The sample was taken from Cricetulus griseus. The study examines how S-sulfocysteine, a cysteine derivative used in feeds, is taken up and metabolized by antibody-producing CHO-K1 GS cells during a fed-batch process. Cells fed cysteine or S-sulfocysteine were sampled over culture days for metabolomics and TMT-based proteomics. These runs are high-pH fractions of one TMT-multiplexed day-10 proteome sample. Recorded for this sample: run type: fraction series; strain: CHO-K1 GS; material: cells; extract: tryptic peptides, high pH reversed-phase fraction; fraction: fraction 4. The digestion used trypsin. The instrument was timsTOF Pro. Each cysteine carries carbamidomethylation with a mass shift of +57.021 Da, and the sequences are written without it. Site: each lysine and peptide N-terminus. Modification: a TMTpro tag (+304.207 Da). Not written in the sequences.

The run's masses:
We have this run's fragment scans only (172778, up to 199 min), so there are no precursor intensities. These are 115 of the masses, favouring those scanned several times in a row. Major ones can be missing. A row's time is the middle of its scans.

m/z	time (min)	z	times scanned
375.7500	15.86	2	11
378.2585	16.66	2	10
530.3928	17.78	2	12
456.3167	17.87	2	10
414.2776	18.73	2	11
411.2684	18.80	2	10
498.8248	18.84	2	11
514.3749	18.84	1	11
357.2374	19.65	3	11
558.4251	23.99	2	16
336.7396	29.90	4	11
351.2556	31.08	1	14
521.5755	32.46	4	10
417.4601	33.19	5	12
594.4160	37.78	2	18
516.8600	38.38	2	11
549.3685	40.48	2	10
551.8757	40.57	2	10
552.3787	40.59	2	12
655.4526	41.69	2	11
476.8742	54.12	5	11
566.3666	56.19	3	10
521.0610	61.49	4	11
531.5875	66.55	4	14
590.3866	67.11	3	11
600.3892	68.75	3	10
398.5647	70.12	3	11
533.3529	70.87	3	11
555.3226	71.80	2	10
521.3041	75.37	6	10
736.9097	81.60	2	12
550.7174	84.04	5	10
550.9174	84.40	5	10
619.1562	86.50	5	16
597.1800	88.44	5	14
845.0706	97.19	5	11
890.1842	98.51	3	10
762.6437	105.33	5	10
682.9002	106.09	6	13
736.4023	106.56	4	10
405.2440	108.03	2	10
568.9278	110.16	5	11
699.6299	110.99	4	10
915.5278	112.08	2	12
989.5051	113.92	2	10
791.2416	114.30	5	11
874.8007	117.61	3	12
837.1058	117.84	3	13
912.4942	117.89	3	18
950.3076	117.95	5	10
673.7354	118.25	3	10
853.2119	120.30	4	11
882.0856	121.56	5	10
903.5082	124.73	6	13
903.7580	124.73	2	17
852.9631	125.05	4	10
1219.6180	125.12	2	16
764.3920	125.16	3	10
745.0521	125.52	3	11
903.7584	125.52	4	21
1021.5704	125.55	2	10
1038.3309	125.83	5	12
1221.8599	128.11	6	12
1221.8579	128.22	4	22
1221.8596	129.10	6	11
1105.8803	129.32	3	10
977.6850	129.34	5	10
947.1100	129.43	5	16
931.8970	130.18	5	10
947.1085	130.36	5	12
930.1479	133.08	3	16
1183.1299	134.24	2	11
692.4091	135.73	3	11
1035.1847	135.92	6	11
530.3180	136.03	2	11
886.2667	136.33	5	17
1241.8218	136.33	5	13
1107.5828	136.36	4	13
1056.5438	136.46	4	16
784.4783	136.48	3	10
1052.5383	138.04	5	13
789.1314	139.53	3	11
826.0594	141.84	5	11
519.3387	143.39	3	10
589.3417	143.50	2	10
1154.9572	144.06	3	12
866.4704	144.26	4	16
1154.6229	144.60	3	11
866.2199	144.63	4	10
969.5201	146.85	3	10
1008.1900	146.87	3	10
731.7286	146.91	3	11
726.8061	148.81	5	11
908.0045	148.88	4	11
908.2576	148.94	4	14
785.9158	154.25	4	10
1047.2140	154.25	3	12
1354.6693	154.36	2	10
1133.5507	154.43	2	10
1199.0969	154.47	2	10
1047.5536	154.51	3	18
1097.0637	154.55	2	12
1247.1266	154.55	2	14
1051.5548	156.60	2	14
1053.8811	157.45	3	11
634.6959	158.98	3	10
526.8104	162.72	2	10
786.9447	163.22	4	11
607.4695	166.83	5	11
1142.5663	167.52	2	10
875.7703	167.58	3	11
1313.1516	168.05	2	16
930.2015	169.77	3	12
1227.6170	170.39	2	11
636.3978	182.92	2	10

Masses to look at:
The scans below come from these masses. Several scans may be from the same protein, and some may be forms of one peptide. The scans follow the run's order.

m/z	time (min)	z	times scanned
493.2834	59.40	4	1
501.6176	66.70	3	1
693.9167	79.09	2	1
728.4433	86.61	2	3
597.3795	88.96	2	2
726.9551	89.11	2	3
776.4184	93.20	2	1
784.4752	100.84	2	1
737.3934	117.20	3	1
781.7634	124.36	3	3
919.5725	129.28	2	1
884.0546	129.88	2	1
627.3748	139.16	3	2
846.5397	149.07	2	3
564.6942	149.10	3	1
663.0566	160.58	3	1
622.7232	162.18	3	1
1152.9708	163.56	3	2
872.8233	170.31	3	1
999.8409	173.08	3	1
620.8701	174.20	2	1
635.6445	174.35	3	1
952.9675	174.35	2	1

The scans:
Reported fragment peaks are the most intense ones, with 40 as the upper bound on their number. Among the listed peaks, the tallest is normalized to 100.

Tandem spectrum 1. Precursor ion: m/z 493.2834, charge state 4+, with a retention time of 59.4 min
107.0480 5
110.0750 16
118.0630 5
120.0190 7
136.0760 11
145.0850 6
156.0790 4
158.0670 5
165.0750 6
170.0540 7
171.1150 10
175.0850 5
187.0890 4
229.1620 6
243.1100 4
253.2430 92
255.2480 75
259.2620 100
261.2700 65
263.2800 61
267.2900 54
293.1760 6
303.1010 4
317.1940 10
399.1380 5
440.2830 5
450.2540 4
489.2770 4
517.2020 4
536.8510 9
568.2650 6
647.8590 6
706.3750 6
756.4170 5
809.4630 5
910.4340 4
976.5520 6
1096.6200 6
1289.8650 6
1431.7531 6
Best hit: no peptide assigned

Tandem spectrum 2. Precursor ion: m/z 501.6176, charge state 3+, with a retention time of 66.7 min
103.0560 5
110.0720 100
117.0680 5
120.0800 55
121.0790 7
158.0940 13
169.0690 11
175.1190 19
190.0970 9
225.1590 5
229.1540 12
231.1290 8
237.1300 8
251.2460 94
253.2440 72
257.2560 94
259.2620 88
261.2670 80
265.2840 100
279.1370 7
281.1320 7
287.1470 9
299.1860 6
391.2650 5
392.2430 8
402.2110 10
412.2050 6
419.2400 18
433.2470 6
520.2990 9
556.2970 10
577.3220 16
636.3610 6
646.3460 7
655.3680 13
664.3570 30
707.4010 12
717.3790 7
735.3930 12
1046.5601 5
Best hit: SQGSALVHPFR
Est. probability: 99%
From: NOP14 nucleolar protein (Nop14, A0A8C2LPU1)
Ions assigned:
110.0720  immonium H
120.0800  immonium F
664.3570  b(4)
175.1190  y(1)
419.2400  y(3)
577.3220  b(3)
158.0940  y(1)-NH3
655.3680  y(5)
707.4010  a(5)
735.3930  b(5)
556.2970  y(4)
402.2110  y(3)-NH3
520.2990  b(2)
392.2430  b(1)
646.3460  b(4)-H2O
717.3790  b(5)-H2O
636.3610  a(4)

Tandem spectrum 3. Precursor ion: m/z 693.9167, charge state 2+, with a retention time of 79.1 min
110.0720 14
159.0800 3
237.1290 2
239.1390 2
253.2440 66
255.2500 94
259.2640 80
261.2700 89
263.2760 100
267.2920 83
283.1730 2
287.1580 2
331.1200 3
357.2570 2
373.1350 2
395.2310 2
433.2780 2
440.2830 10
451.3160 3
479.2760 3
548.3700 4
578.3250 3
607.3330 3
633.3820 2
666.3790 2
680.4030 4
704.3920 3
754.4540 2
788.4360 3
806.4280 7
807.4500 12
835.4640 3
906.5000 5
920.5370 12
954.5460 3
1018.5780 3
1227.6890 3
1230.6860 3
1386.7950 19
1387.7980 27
Best hit: none found

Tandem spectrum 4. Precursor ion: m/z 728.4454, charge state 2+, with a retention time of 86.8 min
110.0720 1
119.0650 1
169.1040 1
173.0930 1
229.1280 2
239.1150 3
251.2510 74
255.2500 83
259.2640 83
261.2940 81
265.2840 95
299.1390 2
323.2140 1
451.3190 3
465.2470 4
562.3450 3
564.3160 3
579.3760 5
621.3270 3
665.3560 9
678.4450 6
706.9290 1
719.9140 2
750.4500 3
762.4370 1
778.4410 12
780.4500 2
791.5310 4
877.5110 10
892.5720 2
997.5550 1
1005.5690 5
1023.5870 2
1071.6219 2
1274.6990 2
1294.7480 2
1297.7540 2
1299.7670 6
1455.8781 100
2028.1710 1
Best hit: CVTLVQK
Est. probability: 90%
From: a variant or close relative of Transportin-1 (H671_2g5755, A0A061IFX0)
Ions assigned:
1455.8781  precursor
778.4410  b(4)
877.5110  b(5)
665.3560  b(3)
678.4450  y(3)
579.3760  y(2)
1005.5690  b(6)
465.2470  b(1)
791.5310  y(4)
451.3190  y(1)
750.4500  a(4)
562.3450  y(2)-NH3
564.3160  b(2)
892.5720  y(5)

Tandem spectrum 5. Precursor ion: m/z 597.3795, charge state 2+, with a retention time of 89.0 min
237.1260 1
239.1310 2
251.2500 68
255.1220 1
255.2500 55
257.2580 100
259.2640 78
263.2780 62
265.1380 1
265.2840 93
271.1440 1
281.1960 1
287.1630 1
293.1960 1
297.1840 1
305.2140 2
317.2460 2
Best hit: unidentified

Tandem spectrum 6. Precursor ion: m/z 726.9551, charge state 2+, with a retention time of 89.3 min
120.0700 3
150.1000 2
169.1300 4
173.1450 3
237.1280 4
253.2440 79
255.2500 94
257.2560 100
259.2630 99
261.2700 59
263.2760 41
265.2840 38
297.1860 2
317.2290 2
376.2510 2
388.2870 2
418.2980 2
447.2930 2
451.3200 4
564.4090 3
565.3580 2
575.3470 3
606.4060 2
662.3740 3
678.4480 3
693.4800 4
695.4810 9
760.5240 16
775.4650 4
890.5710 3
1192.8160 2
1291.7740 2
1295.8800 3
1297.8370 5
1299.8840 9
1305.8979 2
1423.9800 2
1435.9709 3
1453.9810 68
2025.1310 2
Best hit: AAQSLLNK
Est. probability: 90%
From: RNA helicase (LOC100766941, G3IG25)
Ions assigned:
451.3200  y(1)
775.4650  b(5)
575.3470  b(3)
662.3740  b(4)
678.4480  y(3)
565.3580  y(2)
447.2930  b(2)
376.2510  b(1)

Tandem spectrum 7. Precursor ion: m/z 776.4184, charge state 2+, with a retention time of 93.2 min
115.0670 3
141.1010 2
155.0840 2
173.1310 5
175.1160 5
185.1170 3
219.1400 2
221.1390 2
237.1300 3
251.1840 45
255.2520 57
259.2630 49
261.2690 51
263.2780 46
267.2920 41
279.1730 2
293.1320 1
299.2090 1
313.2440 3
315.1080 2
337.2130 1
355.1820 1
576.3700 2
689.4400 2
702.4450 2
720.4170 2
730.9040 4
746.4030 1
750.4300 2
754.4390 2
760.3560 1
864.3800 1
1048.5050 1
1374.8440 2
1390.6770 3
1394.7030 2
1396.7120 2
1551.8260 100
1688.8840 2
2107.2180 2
Best hit: SIALCVATCPR
Est. probability: 35%
From: Choline transporter-like protein 1 isoform X7 (Slc44a1, A0A9J7FJ98), if the peptide is right
Ions assigned:
1551.8260  precursor
175.1160  y(1)
689.4400  b(4)
576.3700  b(3)

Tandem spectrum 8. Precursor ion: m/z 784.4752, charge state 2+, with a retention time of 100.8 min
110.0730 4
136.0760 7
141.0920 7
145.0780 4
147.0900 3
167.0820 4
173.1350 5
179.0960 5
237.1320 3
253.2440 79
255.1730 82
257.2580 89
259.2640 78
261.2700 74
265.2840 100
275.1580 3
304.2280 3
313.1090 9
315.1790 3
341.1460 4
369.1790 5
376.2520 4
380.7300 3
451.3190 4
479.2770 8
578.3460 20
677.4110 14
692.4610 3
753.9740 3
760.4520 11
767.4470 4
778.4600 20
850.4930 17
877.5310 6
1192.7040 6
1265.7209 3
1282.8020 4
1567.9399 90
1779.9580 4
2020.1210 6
Best hit: APAGAFGGLAK
Est. probability: 60%
From: NOP14 nucleolar protein (Nop14, A0A8C2LPU1), if the peptide is right
Ions assigned:
1567.9399  precursor
1192.7040  y(10)
451.3190  y(1)
376.2520  b(1)
692.4610  y(4)

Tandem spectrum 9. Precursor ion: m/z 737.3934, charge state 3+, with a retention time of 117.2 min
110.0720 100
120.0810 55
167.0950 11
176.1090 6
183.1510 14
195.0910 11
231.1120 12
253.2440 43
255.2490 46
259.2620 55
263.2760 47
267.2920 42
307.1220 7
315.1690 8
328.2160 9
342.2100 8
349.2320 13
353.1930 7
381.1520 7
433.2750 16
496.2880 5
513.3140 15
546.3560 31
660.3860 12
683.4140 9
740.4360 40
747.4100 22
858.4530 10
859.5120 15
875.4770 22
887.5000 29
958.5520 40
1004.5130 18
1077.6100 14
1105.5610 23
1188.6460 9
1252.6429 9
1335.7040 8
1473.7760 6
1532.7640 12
Best hit: QLHGFAFTEQSFPIQR
Est. probability: 99%
From: Centrosomal protein of 55 kDa (A0A8C2M3T8)
Ions assigned:
110.0720  immonium H
120.0810  immonium F
740.4360  b(4)
958.5520  b(6)
546.3560  b(2)
887.5000  b(5)
1105.5610  y(9)
747.4100  y(6)
875.4770  y(7)
1004.5130  y(8)
433.2750  b(1)
513.3140  y(4)
859.5120  a(5)
660.3860  y(5)
1532.7640  b(11)-H2O
858.4530  y(7)-NH3
1188.6460  b(8)-H2O
1252.6429  y(10)
683.4140  b(3)
342.2100  b(3)++
1335.7040  b(9)
496.2880  y(4)-NH3

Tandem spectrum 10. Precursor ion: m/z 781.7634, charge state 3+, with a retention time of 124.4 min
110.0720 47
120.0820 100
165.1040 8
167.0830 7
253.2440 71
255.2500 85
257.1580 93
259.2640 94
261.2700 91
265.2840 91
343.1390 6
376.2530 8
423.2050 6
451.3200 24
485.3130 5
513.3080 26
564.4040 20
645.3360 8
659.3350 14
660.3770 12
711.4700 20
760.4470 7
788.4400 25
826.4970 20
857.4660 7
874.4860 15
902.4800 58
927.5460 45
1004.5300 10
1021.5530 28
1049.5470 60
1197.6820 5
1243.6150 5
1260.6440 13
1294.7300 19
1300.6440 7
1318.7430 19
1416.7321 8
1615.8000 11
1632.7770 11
Best hit: AHFQNFPNGVTDFIK
Est. probability: 99%
From: Transportin-1 (H671_2g5755, A0A061IFX0)
Ions assigned:
120.0820  immonium F
257.1580  b(2)++
1049.5470  b(6)
902.4800  b(5)
110.0720  immonium H
927.5460  y(5)
1021.5530  a(6)
513.3080  b(2)
788.4400  b(4)
451.3200  y(1)
711.4700  y(3)
564.4040  y(2)
826.4970  y(4)
1294.7300  y(9)
874.4860  a(5)
659.3350  b(9)++
1260.6440  b(8)
660.3770  b(3)
1416.7321  b(10)
376.2530  b(1)
1300.6440  b(9)-NH3
485.3130  a(2)
1197.6820  y(8)
1243.6150  b(8)-NH3

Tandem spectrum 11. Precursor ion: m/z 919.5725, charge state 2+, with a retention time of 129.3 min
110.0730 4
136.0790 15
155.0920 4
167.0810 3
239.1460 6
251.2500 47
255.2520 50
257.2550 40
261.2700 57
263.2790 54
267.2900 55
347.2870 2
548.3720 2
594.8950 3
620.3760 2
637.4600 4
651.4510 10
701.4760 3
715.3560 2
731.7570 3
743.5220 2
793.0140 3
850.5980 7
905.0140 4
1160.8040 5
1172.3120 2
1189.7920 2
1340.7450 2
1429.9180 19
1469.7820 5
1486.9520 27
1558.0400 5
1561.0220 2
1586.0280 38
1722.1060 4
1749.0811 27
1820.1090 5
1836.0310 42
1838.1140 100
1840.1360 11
Best hit: LKPQLLQGVYA
Est. probability: 99%
From: RNA helicase (LOC100766941, G3IG25)
Ions assigned:
1586.0280  b(9)
1749.0811  b(10)
1486.9520  b(8)
1429.9180  b(7)
651.4510  b(6)++
850.5980  b(2)
594.8950  b(5)++

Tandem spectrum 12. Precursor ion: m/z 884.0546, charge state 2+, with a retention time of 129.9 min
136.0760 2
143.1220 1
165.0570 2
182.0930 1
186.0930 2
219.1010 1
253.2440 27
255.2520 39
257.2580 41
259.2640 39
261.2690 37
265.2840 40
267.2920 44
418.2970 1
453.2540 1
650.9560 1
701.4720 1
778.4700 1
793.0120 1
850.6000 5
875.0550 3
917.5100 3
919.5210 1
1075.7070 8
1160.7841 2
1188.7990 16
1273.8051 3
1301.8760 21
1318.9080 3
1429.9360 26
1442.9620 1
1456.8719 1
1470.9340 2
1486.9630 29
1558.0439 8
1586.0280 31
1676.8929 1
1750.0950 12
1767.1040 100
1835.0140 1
Compared with scan 11, the neutral mass is about 71.04 Da lighter. Shared peaks include that scan's b(2), b(7), b(8) and b(9).
Best hit: LKPQLLQGVY
Est. probability: 99%
From: RNA helicase (LOC100766941, G3IG25)
Ions assigned:
1767.1040  precursor
1586.0280  b(9)
1486.9630  b(8)
1429.9360  b(7)
1301.8760  b(6)
1188.7990  b(5)
1075.7070  b(4)
850.6000  b(2)
917.5100  y(8)
875.0550  precursor-H2O++
136.0760  immonium Y
418.2970  b(1)

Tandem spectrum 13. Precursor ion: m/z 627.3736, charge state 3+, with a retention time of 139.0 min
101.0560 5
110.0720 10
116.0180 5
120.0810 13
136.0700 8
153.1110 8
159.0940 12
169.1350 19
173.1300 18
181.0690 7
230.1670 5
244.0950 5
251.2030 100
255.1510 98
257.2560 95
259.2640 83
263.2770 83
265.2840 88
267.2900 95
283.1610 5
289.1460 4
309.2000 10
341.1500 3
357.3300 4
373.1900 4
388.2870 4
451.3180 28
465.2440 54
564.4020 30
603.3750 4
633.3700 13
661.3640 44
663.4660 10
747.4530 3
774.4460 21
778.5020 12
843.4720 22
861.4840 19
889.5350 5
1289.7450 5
Best hit: CPVLSLQDVIK
Est. probability: 99%
From: NOP14 nucleolar protein (Nop14, A0A8C2LPU1)
Ions assigned:
465.2440  b(1)
661.3640  b(3)
564.4020  y(2)
451.3180  y(1)
843.4720  b(5)-H2O
774.4460  b(4)
861.4840  b(5)
633.3700  a(3)
778.5020  y(4)
663.4660  y(3)
889.5350  y(5)-NH3

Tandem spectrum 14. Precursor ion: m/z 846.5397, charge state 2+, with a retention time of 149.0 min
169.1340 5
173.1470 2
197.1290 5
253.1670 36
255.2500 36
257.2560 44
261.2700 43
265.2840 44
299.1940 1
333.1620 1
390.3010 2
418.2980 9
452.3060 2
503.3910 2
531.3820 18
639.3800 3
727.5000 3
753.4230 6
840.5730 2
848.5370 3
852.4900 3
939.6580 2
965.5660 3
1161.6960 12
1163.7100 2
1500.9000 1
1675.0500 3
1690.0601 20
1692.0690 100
Best hit: LIPVLVNGMK
Est. probability: 99%
From: Transportin-1 (H671_2g5755, A0A061IFX0)
Ions assigned:
1692.0690  precursor
531.3820  b(2)
1161.6960  y(8)
418.2980  b(1)
753.4230  y(4)
852.4900  y(5)
727.5000  b(4)
639.3800  y(3)
965.5660  y(6)
390.3010  a(1)
939.6580  b(6)
503.3910  a(2)

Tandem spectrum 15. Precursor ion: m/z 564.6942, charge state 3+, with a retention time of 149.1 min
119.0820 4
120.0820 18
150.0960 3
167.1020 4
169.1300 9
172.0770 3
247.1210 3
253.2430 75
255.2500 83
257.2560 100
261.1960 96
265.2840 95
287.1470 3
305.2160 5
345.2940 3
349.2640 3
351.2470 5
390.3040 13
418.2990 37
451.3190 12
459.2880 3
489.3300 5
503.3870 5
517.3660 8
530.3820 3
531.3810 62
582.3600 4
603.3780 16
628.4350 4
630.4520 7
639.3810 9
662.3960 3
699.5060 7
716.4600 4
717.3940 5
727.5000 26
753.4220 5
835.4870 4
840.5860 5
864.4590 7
The same neutral mass as scan 14, in a different charge state and at about the same time. Recurring here: that scan's b(1), b(2), b(4), y(3) and y(4).
Best hit: LIPVLVNGMK
Est. probability: 99%
From: Transportin-1 (H671_2g5755, A0A061IFX0)
Ions assigned:
531.3810  b(2)
418.2990  b(1)
727.5000  b(4)
390.3040  a(1)
451.3190  y(1)
639.3810  y(3)
699.5060  a(4)
753.4220  y(4)
305.2160  whole tag
503.3870  a(2)
840.5860  b(5)
628.4350  b(3)
582.3600  y(2)

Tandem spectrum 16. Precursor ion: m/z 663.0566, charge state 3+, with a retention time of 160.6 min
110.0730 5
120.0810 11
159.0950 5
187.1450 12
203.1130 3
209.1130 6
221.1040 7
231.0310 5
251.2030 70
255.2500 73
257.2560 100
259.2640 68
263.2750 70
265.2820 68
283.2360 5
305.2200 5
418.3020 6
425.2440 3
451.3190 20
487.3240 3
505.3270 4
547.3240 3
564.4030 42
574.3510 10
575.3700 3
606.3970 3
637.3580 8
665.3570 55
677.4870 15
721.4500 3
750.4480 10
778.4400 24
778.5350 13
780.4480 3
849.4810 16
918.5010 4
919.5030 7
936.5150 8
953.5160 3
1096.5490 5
Best hit: LSCLASCLTLLK
Est. probability: 99%
From: NOP14 nucleolar protein (Nop14, A0A8C2LPU1)
Ions assigned:
665.3570  b(3)
564.4030  y(2)
778.4400  b(4)
451.3190  y(1)
849.4810  b(5)
677.4870  y(3)
778.5350  y(4)
750.4480  a(4)
936.5150  b(6)
637.3580  a(3)
418.3020  b(1)
1096.5490  b(7)
505.3270  b(2)
918.5010  b(6)-H2O
487.3240  b(2)-H2O

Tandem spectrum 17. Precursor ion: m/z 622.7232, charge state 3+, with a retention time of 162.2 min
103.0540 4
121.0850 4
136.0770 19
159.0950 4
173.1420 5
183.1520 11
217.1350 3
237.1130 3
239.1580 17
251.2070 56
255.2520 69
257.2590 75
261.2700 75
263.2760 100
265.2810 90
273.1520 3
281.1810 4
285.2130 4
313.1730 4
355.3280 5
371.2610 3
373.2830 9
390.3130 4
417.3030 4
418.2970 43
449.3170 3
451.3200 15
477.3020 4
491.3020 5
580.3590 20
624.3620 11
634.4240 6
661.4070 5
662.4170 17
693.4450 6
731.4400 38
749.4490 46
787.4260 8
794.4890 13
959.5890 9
Best hit: LPFSPIITLEK
Est. probability: 99%
From: NHS like 2 (Nhsl2, A0A8C2MHM0)
Ions assigned:
749.4490  b(4)
418.2970  b(1)
731.4400  b(4)-H2O
580.3590  y(2)
662.4170  b(3)
451.3200  y(1)
794.4890  y(4)
959.5890  b(6)
693.4450  y(3)
634.4240  a(3)

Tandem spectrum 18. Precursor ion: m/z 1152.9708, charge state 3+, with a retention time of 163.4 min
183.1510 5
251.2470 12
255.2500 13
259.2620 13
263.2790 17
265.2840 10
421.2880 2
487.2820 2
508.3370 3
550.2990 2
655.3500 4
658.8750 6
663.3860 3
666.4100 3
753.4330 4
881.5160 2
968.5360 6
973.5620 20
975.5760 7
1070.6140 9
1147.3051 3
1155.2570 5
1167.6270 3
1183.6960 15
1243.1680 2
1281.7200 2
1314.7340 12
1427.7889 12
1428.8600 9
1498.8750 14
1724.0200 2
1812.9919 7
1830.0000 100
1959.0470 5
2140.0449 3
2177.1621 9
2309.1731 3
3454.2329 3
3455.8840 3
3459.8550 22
Best hit: IQENALPLMLAEPPQNLIAQSQSGTGK
Est. probability: 99%
From: a variant or close relative of RNA helicase (LOC100766941, G3IG25)
Ions assigned:
1830.0000  y(15)
973.5620  b(6)
1183.6960  b(8)
1498.8750  b(11)
1314.7340  b(9)
1070.6140  b(7)
2177.1621  b(17)
1812.9919  y(15)-NH3
968.5360  y(7)
1959.0470  y(16)
655.3500  PLMLAE internal
753.4330  y(5)
1147.3051  precursor-NH3+++
666.4100  y(4)
1167.6270  y(9)
508.3370  y(2)
663.3860  PPQNLI internal
550.2990  PPQNL internal

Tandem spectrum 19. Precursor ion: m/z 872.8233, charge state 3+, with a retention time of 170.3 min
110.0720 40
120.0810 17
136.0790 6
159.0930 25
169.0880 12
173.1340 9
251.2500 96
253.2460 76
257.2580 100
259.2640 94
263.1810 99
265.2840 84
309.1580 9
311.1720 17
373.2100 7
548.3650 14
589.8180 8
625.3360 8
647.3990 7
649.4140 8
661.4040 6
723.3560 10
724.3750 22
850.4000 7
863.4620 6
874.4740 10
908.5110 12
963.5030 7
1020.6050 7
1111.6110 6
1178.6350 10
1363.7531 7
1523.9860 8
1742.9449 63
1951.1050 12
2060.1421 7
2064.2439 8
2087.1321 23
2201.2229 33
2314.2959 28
Best hit: INDNLSTVSMFLNTLTPK
Est. probability: 60%
Runners-up: M(ox)HGLFGRKTGQATGLVYR (5%)
Different peptides fit this precursor.
From: Suppressor of tumorigenicity 7 protein isoform X5 (St7, A0A9J7EYI5), if the peptide is right
Ions assigned, assuming the first:
1742.9449  y(13)
120.0810  immonium F
548.3650  y(2)
649.4140  y(3)
863.4620  y(13)-NH3++

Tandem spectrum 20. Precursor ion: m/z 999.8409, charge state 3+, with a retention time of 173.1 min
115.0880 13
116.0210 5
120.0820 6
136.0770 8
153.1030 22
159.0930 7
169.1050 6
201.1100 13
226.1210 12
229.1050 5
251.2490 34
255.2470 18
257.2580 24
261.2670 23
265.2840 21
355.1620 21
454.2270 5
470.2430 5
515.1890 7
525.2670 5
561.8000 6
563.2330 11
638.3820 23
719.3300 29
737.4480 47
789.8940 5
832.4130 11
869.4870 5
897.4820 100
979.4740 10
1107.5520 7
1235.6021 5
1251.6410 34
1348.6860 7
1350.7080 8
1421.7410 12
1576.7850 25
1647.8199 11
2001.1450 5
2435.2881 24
Best hit: LGYVCPQEVAPMLQQFIRPWCT
Est. probability: 99%
From: Transportin-1 (H671_2g5755, A0A061IFX0)
Ions assigned:
897.4820  b(5)
737.4480  b(4)
1251.6410  b(8)
719.3300  y(5)
1576.7850  y(12)
2435.2881  b(18)
638.3820  b(3)
355.1620  PQE internal
1421.7410  b(10)
226.1210  PQ internal
832.4130  y(6)
563.2330  y(4)
1647.8199  y(13)
979.4740  y(7)
1350.7080  b(9)
136.0770  immonium Y
1107.5520  y(8)
1348.6860  y(10)
159.0930  immonium W
515.1890  CPQE internal
120.0820  immonium F
869.4870  a(5)
1235.6021  y(9)
454.2270  PQEV internal
525.2670  PQEVA internal
470.2430  PMLQ internal

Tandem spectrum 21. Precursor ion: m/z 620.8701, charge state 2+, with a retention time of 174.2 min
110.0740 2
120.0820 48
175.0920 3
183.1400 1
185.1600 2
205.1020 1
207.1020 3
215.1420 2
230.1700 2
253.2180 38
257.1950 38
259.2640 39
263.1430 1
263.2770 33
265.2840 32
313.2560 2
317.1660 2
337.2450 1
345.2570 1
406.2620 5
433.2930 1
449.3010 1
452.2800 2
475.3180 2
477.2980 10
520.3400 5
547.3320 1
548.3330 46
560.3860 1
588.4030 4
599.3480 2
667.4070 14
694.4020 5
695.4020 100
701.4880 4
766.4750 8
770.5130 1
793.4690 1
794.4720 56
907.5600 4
Best hit: TAAFVLAML
Est. probability: 99%
From: RNA helicase (LOC100766941, G3IG25)
Ions assigned:
695.4020  b(4)
794.4720  b(5)
120.0820  immonium F
548.3330  b(3)
667.4070  a(4)
477.2980  b(2)
766.4750  a(5)
520.3400  a(3)
406.2620  b(1)
907.5600  b(6)
449.3010  a(2)
263.1430  y(2)

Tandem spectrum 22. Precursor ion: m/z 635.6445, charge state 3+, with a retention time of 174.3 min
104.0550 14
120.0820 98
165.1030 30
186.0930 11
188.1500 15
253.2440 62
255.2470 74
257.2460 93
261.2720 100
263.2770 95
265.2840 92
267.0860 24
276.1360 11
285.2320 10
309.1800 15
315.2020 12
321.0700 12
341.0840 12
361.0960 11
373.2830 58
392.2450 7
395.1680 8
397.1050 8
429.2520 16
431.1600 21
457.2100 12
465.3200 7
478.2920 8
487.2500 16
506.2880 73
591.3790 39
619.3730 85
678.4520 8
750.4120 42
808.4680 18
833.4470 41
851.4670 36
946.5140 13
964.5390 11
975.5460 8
Best hit: SNIMTLLFQCMQD
Est. probability: 99%
From: a variant or close relative of Transportin-1 (H671_2g5755, A0A061IFX0)
Ions assigned:
120.0820  immonium F
619.3730  b(3)
506.2880  b(2)
750.4120  b(4)
833.4470  b(5)-H2O
591.3790  a(3)
851.4670  b(5)
964.5390  b(6)
478.2920  a(2)
392.2450  b(1)

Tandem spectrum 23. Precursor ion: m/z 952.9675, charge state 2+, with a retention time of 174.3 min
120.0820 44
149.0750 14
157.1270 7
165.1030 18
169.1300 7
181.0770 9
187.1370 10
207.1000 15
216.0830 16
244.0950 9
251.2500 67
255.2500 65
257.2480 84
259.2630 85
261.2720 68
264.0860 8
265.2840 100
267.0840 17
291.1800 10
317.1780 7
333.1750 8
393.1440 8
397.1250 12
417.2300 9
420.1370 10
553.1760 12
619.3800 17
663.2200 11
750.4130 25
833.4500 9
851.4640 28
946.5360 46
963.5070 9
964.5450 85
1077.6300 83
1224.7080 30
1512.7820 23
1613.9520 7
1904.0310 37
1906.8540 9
The same neutral mass as scan 22, at another charge and at about the same time. Shared peaks include that scan's b(3), b(4), b(5) and b(6).
Best hit: SNIMTLLFQCMQD
Est. probability: 99%
From: a variant or close relative of Transportin-1 (H671_2g5755, A0A061IFX0)
Ions assigned:
964.5450  b(6)
1077.6300  b(7)
946.5360  b(6)-H2O
120.0820  immonium F
1224.7080  b(8)
851.4640  b(5)
750.4130  b(4)
1512.7820  b(10)
619.3800  b(3)
553.1760  y(4)
663.2200  y(5)-H2O
420.1370  QCM internal
833.4500  b(5)-H2O
244.0950  y(2)-H2O
393.1440  y(3)

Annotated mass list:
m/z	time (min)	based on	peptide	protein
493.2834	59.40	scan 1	unknown	-
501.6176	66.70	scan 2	SQGSALVHPFR	Nop14
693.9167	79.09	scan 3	unknown	-
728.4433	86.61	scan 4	CVTLVQK	a variant or close relative of Transportin-1 (A0A061IFX0)
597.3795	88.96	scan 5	unknown	-
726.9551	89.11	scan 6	AAQSLLNK	RNA helicase (G3IG25)
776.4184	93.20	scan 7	SIALCVATCPR (only a guess)	Slc44a1, if the peptide is right
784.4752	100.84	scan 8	APAGAFGGLAK (uncertain)	Nop14, if the peptide is right
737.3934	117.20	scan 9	QLHGFAFTEQSFPIQR	Centrosomal protein of 55 kDa (A0A8C2M3T8)
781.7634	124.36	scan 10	AHFQNFPNGVTDFIK	Transportin-1 (A0A061IFX0)
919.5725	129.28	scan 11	LKPQLLQGVYA	RNA helicase (G3IG25)
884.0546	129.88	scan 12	LKPQLLQGVY	RNA helicase (G3IG25)
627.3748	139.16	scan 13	CPVLSLQDVIK	Nop14
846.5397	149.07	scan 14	LIPVLVNGMK	Transportin-1 (A0A061IFX0)
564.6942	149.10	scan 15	LIPVLVNGMK	Transportin-1 (A0A061IFX0)
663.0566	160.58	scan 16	LSCLASCLTLLK	Nop14
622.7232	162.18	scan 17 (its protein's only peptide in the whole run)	LPFSPIITLEK	Nhsl2 (rests on one peptide)
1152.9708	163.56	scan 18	IQENALPLMLAEPPQNLIAQSQSGTGK	a variant or close relative of RNA helicase (G3IG25)
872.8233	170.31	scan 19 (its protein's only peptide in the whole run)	INDNLSTVSMFLNTLTPK (uncertain)	St7, if the peptide is right (rests on one peptide)
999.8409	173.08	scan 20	LGYVCPQEVAPMLQQFIRPWCT	Transportin-1 (A0A061IFX0)
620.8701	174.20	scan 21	TAAFVLAML	RNA helicase (G3IG25)
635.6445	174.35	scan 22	SNIMTLLFQCMQD	a variant or close relative of Transportin-1 (A0A061IFX0)
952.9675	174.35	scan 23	SNIMTLLFQCMQD	a variant or close relative of Transportin-1 (A0A061IFX0)

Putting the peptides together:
- Scans 2, 13 and 16: 3 peptides of NOP14 nucleolar protein (Nop14, A0A8C2LPU1). These scans cover residues 586-596, 635-645 and 691-702 of its 891 residues. Scan 8 may belong here too.
- Scans 4, 10, 14, 15, 20, 22 and 23: 5 peptides of Transportin-1 (H671_2g5755, A0A061IFX0) or of its close relatives.
- Scans 6, 11, 12, 18 and 21: 5 peptides of RNA helicase (LOC100766941, G3IG25) or of its close relatives.